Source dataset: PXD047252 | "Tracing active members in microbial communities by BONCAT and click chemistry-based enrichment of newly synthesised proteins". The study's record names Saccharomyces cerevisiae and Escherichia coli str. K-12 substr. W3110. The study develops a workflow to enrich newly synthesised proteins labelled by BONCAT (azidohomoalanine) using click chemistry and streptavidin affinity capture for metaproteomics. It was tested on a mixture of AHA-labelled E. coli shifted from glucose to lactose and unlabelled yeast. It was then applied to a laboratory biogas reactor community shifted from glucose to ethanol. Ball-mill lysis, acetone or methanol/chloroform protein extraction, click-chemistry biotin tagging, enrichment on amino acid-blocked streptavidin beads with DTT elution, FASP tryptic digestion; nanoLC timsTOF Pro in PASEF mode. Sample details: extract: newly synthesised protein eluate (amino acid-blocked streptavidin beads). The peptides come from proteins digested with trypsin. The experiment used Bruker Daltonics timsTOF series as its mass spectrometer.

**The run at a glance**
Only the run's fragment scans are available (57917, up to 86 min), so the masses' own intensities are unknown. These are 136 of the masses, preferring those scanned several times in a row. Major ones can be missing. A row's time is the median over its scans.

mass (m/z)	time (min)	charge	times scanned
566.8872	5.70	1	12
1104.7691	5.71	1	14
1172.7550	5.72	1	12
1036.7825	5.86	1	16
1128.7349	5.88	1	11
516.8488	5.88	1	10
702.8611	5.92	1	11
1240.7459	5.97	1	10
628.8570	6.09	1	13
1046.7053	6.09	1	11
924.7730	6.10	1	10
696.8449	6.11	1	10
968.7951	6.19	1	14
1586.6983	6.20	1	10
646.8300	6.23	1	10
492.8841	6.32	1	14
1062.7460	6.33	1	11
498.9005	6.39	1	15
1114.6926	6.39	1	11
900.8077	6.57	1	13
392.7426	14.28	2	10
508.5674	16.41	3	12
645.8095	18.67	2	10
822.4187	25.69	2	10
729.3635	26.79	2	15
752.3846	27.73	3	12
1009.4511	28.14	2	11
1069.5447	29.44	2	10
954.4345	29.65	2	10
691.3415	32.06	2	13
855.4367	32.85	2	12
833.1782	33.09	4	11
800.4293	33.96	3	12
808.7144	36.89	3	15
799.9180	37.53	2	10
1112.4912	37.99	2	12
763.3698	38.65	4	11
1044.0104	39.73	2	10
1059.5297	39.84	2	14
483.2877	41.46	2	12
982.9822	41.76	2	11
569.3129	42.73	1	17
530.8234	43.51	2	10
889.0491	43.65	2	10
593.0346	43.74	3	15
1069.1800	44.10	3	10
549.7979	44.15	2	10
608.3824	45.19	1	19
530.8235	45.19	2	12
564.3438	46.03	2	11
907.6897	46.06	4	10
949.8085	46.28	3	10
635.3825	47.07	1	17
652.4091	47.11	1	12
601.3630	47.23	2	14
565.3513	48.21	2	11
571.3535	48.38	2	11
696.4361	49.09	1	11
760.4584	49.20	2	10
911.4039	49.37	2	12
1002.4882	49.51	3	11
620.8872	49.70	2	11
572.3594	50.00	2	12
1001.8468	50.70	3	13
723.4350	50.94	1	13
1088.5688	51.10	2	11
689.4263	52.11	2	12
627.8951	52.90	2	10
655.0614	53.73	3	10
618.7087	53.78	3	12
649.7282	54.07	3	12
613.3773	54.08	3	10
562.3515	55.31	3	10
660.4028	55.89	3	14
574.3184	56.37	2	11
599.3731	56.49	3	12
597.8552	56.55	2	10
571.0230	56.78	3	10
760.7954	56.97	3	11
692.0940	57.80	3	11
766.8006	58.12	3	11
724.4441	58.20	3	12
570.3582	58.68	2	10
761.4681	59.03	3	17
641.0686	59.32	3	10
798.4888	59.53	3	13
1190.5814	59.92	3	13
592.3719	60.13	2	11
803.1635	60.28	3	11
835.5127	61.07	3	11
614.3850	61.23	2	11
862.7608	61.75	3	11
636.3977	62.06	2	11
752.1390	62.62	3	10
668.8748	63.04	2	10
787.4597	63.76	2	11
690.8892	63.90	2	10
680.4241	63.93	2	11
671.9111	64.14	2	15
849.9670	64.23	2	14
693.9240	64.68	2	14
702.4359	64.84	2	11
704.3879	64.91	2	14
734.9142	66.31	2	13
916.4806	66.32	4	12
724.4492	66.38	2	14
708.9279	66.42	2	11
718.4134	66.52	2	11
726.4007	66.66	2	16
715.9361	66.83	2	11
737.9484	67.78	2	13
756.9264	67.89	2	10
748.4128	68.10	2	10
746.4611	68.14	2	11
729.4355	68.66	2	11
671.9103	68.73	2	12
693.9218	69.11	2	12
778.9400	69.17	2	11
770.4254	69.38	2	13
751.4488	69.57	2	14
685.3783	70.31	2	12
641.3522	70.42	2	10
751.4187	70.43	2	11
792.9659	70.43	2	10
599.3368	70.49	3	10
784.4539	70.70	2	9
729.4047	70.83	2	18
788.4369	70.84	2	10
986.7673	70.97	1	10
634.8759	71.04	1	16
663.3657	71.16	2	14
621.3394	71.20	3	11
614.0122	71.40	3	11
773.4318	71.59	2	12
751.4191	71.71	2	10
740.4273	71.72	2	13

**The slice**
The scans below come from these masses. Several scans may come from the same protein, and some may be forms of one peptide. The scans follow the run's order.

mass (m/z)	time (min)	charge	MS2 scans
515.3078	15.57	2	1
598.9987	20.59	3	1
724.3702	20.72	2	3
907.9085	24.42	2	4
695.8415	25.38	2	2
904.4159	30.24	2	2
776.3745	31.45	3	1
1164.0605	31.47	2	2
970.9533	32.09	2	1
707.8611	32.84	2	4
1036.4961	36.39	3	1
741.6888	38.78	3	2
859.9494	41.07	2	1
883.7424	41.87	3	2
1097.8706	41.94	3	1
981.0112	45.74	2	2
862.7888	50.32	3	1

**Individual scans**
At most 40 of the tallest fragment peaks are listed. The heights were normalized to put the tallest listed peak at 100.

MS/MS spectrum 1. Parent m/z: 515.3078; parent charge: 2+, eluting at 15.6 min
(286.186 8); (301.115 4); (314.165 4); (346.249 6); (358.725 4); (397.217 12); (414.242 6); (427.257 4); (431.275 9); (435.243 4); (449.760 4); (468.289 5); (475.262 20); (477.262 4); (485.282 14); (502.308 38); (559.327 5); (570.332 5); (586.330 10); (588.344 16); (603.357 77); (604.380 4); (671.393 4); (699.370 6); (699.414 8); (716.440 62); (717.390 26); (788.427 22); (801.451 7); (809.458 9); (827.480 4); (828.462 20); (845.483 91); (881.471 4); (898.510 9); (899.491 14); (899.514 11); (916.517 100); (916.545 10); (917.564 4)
Assigned peaks:
* 431.275 = y3 +QRK
* 502.308 = y4 +A
* 603.357 = y5 +T
* 716.440 = y6 +L
* 358.725 = y6(2+)
* 845.483 = y7 +E
* 916.517 = y8 +A
* 314.165 = b3 +IAE
* 427.257 = b4 +L
* 286.186 = y2-NH3
* 414.242 = y3-NH3
* 485.282 = y4-NH3
* 586.330 = y5-NH3
* 699.414 = y6-NH3
* 827.480 = y7-H2O
* 828.462 = y7-NH3
* 898.510 = y8-H2O
* 899.491 = y8-NH3
* 449.760 = y8-H2O(2+)
Peptide call: IAELTAQRK (confident)
Protein: Peptidase T (pepT, P65804)

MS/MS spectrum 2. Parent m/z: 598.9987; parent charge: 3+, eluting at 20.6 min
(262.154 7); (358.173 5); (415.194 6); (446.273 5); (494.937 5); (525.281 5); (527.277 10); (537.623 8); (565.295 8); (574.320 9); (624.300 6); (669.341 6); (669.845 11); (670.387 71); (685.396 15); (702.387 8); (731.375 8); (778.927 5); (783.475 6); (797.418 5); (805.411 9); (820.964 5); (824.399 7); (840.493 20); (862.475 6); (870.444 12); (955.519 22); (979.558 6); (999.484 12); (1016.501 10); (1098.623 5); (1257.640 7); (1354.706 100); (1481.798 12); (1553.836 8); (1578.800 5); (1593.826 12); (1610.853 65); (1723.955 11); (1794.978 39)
Assigned peaks:
* 702.387 = y5
* 1016.501 = y8 +NAE
* 565.295 = y9(2+) +I
* 1257.640 = y10 +Q
* 1354.706 = y11 +P
* 1553.836 = y13 +AK
* 1610.853 = y14 +G
* 537.623 = y14(3+)
* 1723.955 = y15 +L
* 862.475 = y15(2+)
* 999.484 = y8-NH3
* 669.341 = y11-NH3(2+)
* 1593.826 = y14-NH3
* 797.418 = y14-NH3(2+)
* 1794.978 = p
Peptide call: ALGAKPQINAEEEIRR (confident)
Protein: NH(3)-dependent NAD(+) synthetase (nadE, P18843)
Probable second peptide in the scan: NKDGIPAVVER, 2+, precursor 599.33. Ions: b3 358.173, b4 415.194, y6 670.387, y7 783.475, y8 840.493, y9 955.519

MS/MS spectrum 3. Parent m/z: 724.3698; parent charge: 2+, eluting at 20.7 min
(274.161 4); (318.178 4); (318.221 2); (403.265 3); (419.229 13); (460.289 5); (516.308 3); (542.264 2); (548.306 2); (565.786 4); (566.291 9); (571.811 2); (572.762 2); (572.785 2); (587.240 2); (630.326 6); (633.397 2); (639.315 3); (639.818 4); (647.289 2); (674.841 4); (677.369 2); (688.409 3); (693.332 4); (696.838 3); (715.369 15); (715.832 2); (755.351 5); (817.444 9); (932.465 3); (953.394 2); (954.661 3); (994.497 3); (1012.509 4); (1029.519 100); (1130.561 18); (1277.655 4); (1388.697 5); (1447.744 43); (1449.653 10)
Assigned peaks:
* 403.265 = y4
* 460.289 = y5 +G
* 688.409 = y7 +EV
* 817.444 = y8 +E
* 932.465 = y9 +D
* 1029.519 = y10 +P
* 1130.561 = y11 +T
* 565.786 = y11(2+)
* 1277.655 = y12 +F
* 639.315 = y12(2+)
* 674.841 = y13(2+) +A
* 318.178 = b3 +VAF
* 419.229 = b4 +T
* 1012.509 = y10-NH3
* 630.326 = y12-H2O(2+)
* 715.369 = p-H2O(2+)
* 1447.744 = p
* 639.818 = y12(2+) iso1
Peptide call: VAFTPDEEVGKGAK (confident)
Protein: Peptidase T (pepT, P65804)

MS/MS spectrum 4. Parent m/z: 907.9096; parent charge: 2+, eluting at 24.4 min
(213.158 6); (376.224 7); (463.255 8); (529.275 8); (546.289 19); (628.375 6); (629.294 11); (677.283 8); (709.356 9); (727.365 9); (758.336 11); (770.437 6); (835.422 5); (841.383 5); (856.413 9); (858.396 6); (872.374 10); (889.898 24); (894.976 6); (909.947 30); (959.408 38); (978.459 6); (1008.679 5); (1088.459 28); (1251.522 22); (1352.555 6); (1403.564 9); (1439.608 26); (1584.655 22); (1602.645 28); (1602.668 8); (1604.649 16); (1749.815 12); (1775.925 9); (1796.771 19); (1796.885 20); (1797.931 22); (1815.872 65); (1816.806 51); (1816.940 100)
Assigned peaks:
* 629.294 = y5
* 758.336 = y6 +E
* 872.374 = y7 +N
* 959.408 = y8 +S
* 1088.459 = y9 +E
* 1251.522 = y10 +Y
* 1352.555 = y11 +T
* 1439.608 = y12 +S
* 1602.668 = y13 +Y
* 213.158 = b2 +VI
* 376.224 = b3 +Y
* 463.255 = b4 +S
* 727.365 = b6 +TY
* 856.413 = b7 +E
* 1584.655 = y13-H2O
* 546.289 = b5-H2O
* 709.356 = b6-H2O
Peptide call: VIYSTYESNETM[Oxidation]YAK (confident)
Protein: Spermidine/putrescine-binding periplasmic protein (potD, P0AFK9)

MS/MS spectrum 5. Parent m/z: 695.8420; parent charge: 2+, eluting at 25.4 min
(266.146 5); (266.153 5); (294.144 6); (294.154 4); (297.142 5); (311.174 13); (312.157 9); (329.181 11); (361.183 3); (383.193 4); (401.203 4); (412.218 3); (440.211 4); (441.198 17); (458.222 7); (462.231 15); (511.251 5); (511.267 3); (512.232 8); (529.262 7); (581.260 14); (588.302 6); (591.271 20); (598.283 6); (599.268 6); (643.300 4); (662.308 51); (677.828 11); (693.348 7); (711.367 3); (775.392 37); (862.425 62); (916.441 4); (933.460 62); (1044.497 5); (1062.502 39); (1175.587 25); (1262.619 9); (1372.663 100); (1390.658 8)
Assigned peaks:
* 361.183 = y3 +EGR
* 462.231 = y4 +T
* 591.271 = y5 +E
* 662.308 = y6 +A
* 775.392 = y7 +L
* 862.425 = y8 +S
* 933.460 = y9 +A
* 1062.502 = y10 +E
* 1175.587 = y11 +L
* 588.302 = y11(2+)
* 1262.619 = y12 +S
* 329.181 = b3 +QSL
* 458.222 = b4 +E
* 529.262 = b5 +A
* 916.441 = y9-NH3
* 1044.497 = y10-H2O
* 311.174 = b3-H2O
* 312.157 = b3-NH3
* 440.211 = b4-H2O
* 441.198 = b4-NH3
* 511.251 = b5-H2O
* 512.232 = b5-NH3
* 598.283 = b6-H2O
* 599.268 = b6-NH3
* 711.367 = b7-H2O
* 401.203 = int SLEA
Peptide call: QSLEASLAETEGR (confident)
Protein: Keratin, type I cytoskeletal 10 (KRT10, P13645, Homo sapiens) (or a close relative), a common contaminant

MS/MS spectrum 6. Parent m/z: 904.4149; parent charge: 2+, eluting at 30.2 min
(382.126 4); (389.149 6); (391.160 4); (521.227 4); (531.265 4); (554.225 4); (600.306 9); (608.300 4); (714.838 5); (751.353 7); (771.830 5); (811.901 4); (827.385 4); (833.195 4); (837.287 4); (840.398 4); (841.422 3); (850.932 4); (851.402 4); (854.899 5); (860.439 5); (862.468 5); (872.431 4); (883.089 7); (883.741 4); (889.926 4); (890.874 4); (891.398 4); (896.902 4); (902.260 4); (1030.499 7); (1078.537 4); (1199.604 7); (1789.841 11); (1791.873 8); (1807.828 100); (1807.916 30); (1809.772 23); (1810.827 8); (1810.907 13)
Assigned peaks:
* 1199.604 = y12
* 600.306 = y12(2+)
* 1807.828 = p
Peptide call: GYC[Carbamidomethyl]IDPATGALDTSNPR (possible)
Protein: Uncharacterized oxidoreductase YeiQ (yeiQ, P33029), if the peptide is right

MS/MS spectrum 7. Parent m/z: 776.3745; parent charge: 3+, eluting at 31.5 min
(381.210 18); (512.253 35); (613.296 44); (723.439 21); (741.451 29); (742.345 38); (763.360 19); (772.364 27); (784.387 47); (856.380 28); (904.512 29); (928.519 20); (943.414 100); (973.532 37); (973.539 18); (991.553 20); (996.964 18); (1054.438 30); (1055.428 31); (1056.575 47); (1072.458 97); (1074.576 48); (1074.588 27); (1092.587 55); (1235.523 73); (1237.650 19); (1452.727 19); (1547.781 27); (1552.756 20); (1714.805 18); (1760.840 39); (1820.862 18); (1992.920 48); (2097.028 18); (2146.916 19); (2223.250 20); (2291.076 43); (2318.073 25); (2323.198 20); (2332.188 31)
Assigned peaks:
* 381.210 = y3 +YAK
* 512.253 = y4 +M
* 613.296 = y5 +T
* 742.345 = y6 +E
* 856.380 = y7 +N
* 943.414 = y8 +S
* 1072.458 = y9 +E
* 1235.523 = y10 +Y
* 2097.028 = y18
* 741.451 = b7
* 904.512 = b8 +Y
* 991.553 = b9 +S
* 1092.587 = b10 +T
* 1714.805 = b15
* 1054.438 = y9-H2O
* 1055.428 = y9-NH3
* 723.439 = b7-H2O
* 973.532 = b9-H2O
* 1074.588 = b10-H2O
* 1237.650 = b11-H2O
* 784.387 = b14-H2O(2+)
Peptide call: ETGIKVIYSTYESNETMYAK (confident)
Protein: Spermidine/putrescine-binding periplasmic protein (potD, P0AFK9)

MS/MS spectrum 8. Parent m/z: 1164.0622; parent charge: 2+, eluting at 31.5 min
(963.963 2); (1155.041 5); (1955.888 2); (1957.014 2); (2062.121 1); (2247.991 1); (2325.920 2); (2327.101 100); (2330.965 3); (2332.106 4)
Assigned peaks:
* 963.963 = y16(2+)
* 1155.041 = p-H2O(2+)
* 2327.101 = p
Peptide call: ETGIKVIYSTYESNETMYAK (possible)
Protein: Spermidine/putrescine-binding periplasmic protein (potD, P0AFK9), if the peptide is right

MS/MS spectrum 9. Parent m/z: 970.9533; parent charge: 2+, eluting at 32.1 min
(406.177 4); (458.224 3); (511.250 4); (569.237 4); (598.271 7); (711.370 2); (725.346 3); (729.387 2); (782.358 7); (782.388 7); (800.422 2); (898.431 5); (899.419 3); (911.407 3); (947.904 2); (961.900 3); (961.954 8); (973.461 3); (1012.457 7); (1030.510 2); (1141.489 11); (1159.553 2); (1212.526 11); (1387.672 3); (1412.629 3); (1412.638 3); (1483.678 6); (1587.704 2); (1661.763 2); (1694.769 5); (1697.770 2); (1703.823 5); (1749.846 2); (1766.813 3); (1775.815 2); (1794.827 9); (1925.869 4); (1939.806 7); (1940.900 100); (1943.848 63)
Compared with scan 5, the neutral mass is about 550.22 Da heavier. Shared peaks include scan 5's b4. Moved by the same mass: that scan's y3 to 911.407 (y7 here), y4 to 1012.457 (y8 here), y5 to 1141.489 (y9 here), y6 to 1212.526 (y10 here), y8 to 1412.638 (y12 here).
Assigned peaks:
* 406.177 = y3 +C[Carbamidomethyl]VQ
* 569.237 = y4 +Y
* 725.346 = y5 +R
* 782.358 = y6 +G
* 911.407 = y7 +E
* 1012.457 = y8 +T
* 1141.489 = y9 +E
* 1212.526 = y10 +A
* 1412.638 = y12 +SL
* 1483.678 = y13 +A
* 458.224 = b4
* 729.387 = b7 +ASL
* 800.422 = b8 +A
* 1030.510 = b10 +ET
* 1159.553 = b11 +E
* 1794.827 = b16
* 511.250 = b5-H2O
* 598.271 = b6-H2O
* 711.370 = b7-H2O
* 961.954 = p-H2O(2+)
* 1940.900 = p
Peptide call: QSLEASLAETEGRYC[Carbamidomethyl]VQ (confident)
Protein: Keratin, type I cytoskeletal 10 (KRT10, P13645, Homo sapiens) (or a close relative), a common contaminant

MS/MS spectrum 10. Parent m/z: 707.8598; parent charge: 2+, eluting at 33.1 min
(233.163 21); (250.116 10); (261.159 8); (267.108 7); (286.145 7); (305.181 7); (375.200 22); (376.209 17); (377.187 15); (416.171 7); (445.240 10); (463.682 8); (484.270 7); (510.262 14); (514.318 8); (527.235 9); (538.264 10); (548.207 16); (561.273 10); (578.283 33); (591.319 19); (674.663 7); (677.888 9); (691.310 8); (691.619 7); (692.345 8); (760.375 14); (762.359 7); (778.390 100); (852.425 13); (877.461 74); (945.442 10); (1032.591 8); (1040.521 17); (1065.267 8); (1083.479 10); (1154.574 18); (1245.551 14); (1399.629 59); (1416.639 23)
Assigned peaks:
* 778.390 = y7
* 877.461 = y8 +V
* 1040.521 = y9 +Y
* 1154.574 = y10 +N
* 261.159 = b2 +FL
* 375.200 = b3 +N
* 538.264 = b4 +Y
* 445.240 = y4-H2O
* 760.375 = y7-H2O
* 233.163 = a2
Peptide call: FLNYVSLDTQSK (probable)
Protein: Peptidase T (pepT, P65804)

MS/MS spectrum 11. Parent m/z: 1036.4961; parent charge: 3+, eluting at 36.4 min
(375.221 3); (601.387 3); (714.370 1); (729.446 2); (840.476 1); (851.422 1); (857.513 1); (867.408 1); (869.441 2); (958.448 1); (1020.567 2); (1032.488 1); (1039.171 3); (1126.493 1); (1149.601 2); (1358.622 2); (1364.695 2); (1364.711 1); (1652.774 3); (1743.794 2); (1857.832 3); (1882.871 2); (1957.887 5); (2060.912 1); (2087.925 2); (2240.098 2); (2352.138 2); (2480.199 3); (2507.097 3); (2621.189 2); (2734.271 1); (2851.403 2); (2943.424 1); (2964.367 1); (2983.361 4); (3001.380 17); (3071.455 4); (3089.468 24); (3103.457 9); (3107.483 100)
Assigned peaks:
* 375.221 = y3 +DIK
* 601.387 = y5 +LL
* 729.446 = y6 +Q
* 857.513 = y7 +Q
* 1020.567 = y8 +Y
* 1149.601 = y9 +E
* 1364.711 = y11 +NT
* 1652.774 = y13 +C[Carbamidomethyl]Q
* 1882.871 = y15 +TE
* 2352.138 = y19
* 2480.199 = y20 +Q
* 869.441 = b7
* 1743.794 = b14
* 1857.832 = b15 +N
* 2087.925 = b17 +TE
* 2507.097 = b20 +YQQ
* 840.476 = y7-NH3
* 851.422 = b7-H2O
* 1358.622 = b22-NH3(2+)
* 3107.483 = p
Peptide call: EEQLQQIRAETEC[Carbamidomethyl]QNTEYQQLLDIK (confident)
Protein: Keratin, type I cytoskeletal 10 (KRT10, P13645, Homo sapiens) (or a close relative), a common contaminant

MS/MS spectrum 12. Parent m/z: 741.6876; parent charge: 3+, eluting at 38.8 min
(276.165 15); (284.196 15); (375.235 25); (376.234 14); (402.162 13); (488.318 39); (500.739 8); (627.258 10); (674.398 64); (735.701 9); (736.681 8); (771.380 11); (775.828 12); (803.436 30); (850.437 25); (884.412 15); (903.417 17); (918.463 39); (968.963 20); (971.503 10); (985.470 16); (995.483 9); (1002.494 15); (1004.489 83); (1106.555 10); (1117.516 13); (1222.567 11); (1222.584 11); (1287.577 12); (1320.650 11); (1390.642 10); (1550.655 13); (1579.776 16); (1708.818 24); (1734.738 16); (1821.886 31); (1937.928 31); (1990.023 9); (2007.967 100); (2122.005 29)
Assigned peaks:
* 276.165 = y2 +TR
* 375.235 = y3 +V
* 488.318 = y4 +I
* 674.398 = y5 +W
* 803.436 = y6 +E
* 918.463 = y7 +D
* 1106.555 = y9 +TS
* 1320.650 = y11 +VD
* 1579.776 = y13 +KM
* 1708.818 = y14 +E
* 1821.886 = y15 +L
* 968.963 = y16(2+) +D
* 2007.967 = y17 +A
* 1004.489 = y17(2+)
* 2122.005 = y18 +N
* 402.162 = b4
* 903.417 = b8
* 1002.494 = b9 +V
* 1117.516 = b10 +D
* 995.483 = y17-H2O(2+)
* 627.258 = b6-NH3
* 985.470 = b9-NH3
* 1287.577 = b12-H2O
Peptide call: TNADLEKMVDTSDEWIVTR (confident)
Protein: Beta-ketoacyl-[acyl-carrier-protein] synthase III (fabH, P0A6R2)

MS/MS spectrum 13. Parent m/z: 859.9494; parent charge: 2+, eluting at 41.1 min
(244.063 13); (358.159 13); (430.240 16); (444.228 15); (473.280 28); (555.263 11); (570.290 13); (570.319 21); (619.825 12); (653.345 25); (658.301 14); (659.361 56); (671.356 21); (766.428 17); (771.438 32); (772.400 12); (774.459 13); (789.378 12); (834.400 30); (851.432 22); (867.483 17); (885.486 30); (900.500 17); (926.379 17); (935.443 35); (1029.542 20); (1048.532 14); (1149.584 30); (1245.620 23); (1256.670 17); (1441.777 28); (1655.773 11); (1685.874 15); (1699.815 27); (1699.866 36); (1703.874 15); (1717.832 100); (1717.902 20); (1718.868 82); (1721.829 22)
Assigned peaks:
* 834.400 = y7
* 935.443 = y8 +T
* 1048.532 = y9 +L
* 1149.584 = y10 +T
* 570.319 = b5
* 671.356 = b6 +T
* 885.486 = b8 +LT
* 1441.777 = b13
* 1245.620 = y11-NH3
* 653.345 = b6-H2O
* 766.428 = b7-H2O
* 867.483 = b8-H2O
* 851.432 = p-NH3(2+)
* 358.159 = int LDE
Peptide call: VLDELTLTKADLEMQ (probable)
Protein: Keratin, type I cytoskeletal 10 (KRT10, P13645, Homo sapiens) (or a close relative), a common contaminant

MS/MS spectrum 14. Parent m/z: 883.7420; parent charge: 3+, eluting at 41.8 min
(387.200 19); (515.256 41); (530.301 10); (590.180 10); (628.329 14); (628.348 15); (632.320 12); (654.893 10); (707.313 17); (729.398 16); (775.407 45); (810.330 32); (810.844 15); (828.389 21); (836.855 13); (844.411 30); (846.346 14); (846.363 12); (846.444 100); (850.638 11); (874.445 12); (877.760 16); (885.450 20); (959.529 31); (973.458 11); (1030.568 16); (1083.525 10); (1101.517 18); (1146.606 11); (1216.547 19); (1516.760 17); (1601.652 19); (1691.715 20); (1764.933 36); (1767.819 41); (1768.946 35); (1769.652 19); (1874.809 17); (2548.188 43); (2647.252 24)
Assigned peaks:
* 387.200 = y3 +PDR
* 515.256 = y4 +Q
* 628.348 = y5 +I
* 775.407 = y6 +F
* 846.444 = y7 +A
* 959.529 = y8 +I
* 1030.568 = y9 +A
* 530.301 = b5
* 729.398 = b7 +QA
* 844.411 = b8 +D
* 973.458 = b9 +E
* 1101.517 = b10 +Q
* 1216.547 = b11 +D
* 1874.809 = b17
* 628.329 = y11-H2O(2+)
* 1601.652 = b14-H2O
Peptide call: LPYGVQADEQDC[Carbamidomethyl]QDAIAFIQPDR (confident)
Protein: NH(3)-dependent NAD(+) synthetase (nadE, P18843)

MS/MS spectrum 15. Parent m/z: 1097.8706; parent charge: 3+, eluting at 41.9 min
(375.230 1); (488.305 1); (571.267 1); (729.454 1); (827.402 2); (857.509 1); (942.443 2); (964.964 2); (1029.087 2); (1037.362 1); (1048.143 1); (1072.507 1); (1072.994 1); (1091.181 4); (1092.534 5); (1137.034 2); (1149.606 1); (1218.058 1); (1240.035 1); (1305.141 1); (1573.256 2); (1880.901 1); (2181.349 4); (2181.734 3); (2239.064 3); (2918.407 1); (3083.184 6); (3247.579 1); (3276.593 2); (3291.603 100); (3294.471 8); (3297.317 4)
Against scan 11, this peptide measures about 184.12 Da heavier. Recurring here: scan 11's y3, y6, y7 and y9.
Assigned peaks:
* 375.230 = y3 +DIK
* 488.305 = y4 +L
* 729.454 = y6 +QL
* 857.509 = y7 +Q
* 1149.606 = y9 +EY
* 2239.064 = y18
* 571.267 = b5
* 1218.058 = b20(2+)
* 1573.256 = b26(2+)
* 3291.603 = p
Peptide call: ALEEQLQQIRAETEC[Carbamidomethyl]QNTEYQQLLDIK (probable)
Protein: Keratin, type I cytoskeletal 10 (KRT10, P13645, Homo sapiens) (or a close relative), a common contaminant

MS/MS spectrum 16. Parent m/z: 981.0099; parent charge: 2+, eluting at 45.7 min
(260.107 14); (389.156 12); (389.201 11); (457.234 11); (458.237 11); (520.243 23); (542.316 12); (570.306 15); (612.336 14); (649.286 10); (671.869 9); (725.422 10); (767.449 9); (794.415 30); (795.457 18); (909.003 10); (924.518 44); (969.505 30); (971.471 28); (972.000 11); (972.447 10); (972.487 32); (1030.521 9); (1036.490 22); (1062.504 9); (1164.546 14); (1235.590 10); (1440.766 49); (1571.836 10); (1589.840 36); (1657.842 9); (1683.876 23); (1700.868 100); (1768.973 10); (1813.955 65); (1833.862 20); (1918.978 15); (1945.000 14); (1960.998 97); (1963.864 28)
Assigned peaks:
* 389.201 = y3 +QIE
* 520.243 = y4 +M
* 649.286 = y5 +E
* 457.234 = b4
* 570.306 = b5 +L
* 1700.868 = b15
* 1813.955 = b16 +I
* 542.316 = a5
* 972.000 = p-H2O(2+)
* 972.487 = p-NH3(2+)
* 1960.998 = p
Peptide call: VLDELTLTKADLEMQIE (likely)
Protein: Keratin, type I cytoskeletal 10 (KRT10, P13645, Homo sapiens) (or a close relative), a common contaminant, if the peptide is right

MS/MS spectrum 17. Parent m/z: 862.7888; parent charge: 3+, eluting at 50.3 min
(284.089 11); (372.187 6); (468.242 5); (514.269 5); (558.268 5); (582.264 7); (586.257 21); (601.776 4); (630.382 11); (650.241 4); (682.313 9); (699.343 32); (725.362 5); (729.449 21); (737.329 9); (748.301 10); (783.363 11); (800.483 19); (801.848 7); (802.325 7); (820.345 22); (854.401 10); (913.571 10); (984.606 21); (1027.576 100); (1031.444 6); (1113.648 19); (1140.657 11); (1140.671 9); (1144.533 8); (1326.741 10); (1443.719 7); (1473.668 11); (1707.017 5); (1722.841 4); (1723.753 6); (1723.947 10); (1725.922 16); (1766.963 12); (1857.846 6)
Assigned peaks: none
Peptide call: unknown

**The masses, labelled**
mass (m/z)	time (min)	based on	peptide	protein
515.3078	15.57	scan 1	IAELTAQRK	pepT
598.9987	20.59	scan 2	ALGAKPQINAEEEIRR	nadE
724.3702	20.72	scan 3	VAFTPDEEVGKGAK	pepT
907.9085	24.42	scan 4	VIYSTYESNETM[Oxidation]YAK	potD
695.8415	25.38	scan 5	QSLEASLAETEGR	KRT10 of Homo sapiens (or a close relative), a contaminant
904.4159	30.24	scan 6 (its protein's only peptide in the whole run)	GYC[Carbamidomethyl]IDPATGALDTSNPR (uncertain)	yeiQ, if the peptide is right (rests on one peptide)
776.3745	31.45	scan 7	ETGIKVIYSTYESNETMYAK	potD
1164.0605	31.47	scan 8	ETGIKVIYSTYESNETMYAK (uncertain)	potD, if the peptide is right
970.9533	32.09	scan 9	QSLEASLAETEGRYC[Carbamidomethyl]VQ	KRT10 of Homo sapiens (or a close relative), a contaminant
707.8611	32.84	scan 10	FLNYVSLDTQSK	pepT
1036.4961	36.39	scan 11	EEQLQQIRAETEC[Carbamidomethyl]QNTEYQQLLDIK	KRT10 of Homo sapiens (or a close relative), a contaminant
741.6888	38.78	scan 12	TNADLEKMVDTSDEWIVTR	fabH
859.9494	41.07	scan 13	VLDELTLTKADLEMQ	KRT10 of Homo sapiens (or a close relative), a contaminant
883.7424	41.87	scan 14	LPYGVQADEQDC[Carbamidomethyl]QDAIAFIQPDR	nadE
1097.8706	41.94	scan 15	ALEEQLQQIRAETEC[Carbamidomethyl]QNTEYQQLLDIK	KRT10 of Homo sapiens (or a close relative), a contaminant
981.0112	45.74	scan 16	VLDELTLTKADLEMQIE (uncertain)	KRT10 of Homo sapiens (or a close relative), a contaminant, if the peptide is right
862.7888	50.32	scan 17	not assigned	-

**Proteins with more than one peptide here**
- Scans 1, 3 and 10: 3 peptides of Peptidase T (pepT, P65804). These scans cover residues 8-19, 167-180 and 400-408 of its 408 residues.
- Scans 2 and 14: 2 peptides of NH(3)-dependent NAD(+) synthetase (nadE, P18843). These scans cover residues 10-25 and 83-105 of its 275 residues.
- Scans 4 and 7: 2 peptides of Spermidine/putrescine-binding periplasmic protein (potD, P0AFK9). These scans cover residues 49-68 of its 348 residues. Scan 8 may belong here too.
- Scans 5, 9, 11, 13 and 15: 5 peptides of Keratin, type I cytoskeletal 10 (KRT10, P13645, Homo sapiens), a common contaminant. These scans cover residues 258-272, 387-403 and 413-439 of its 584 residues. Scan 16 may belong here too.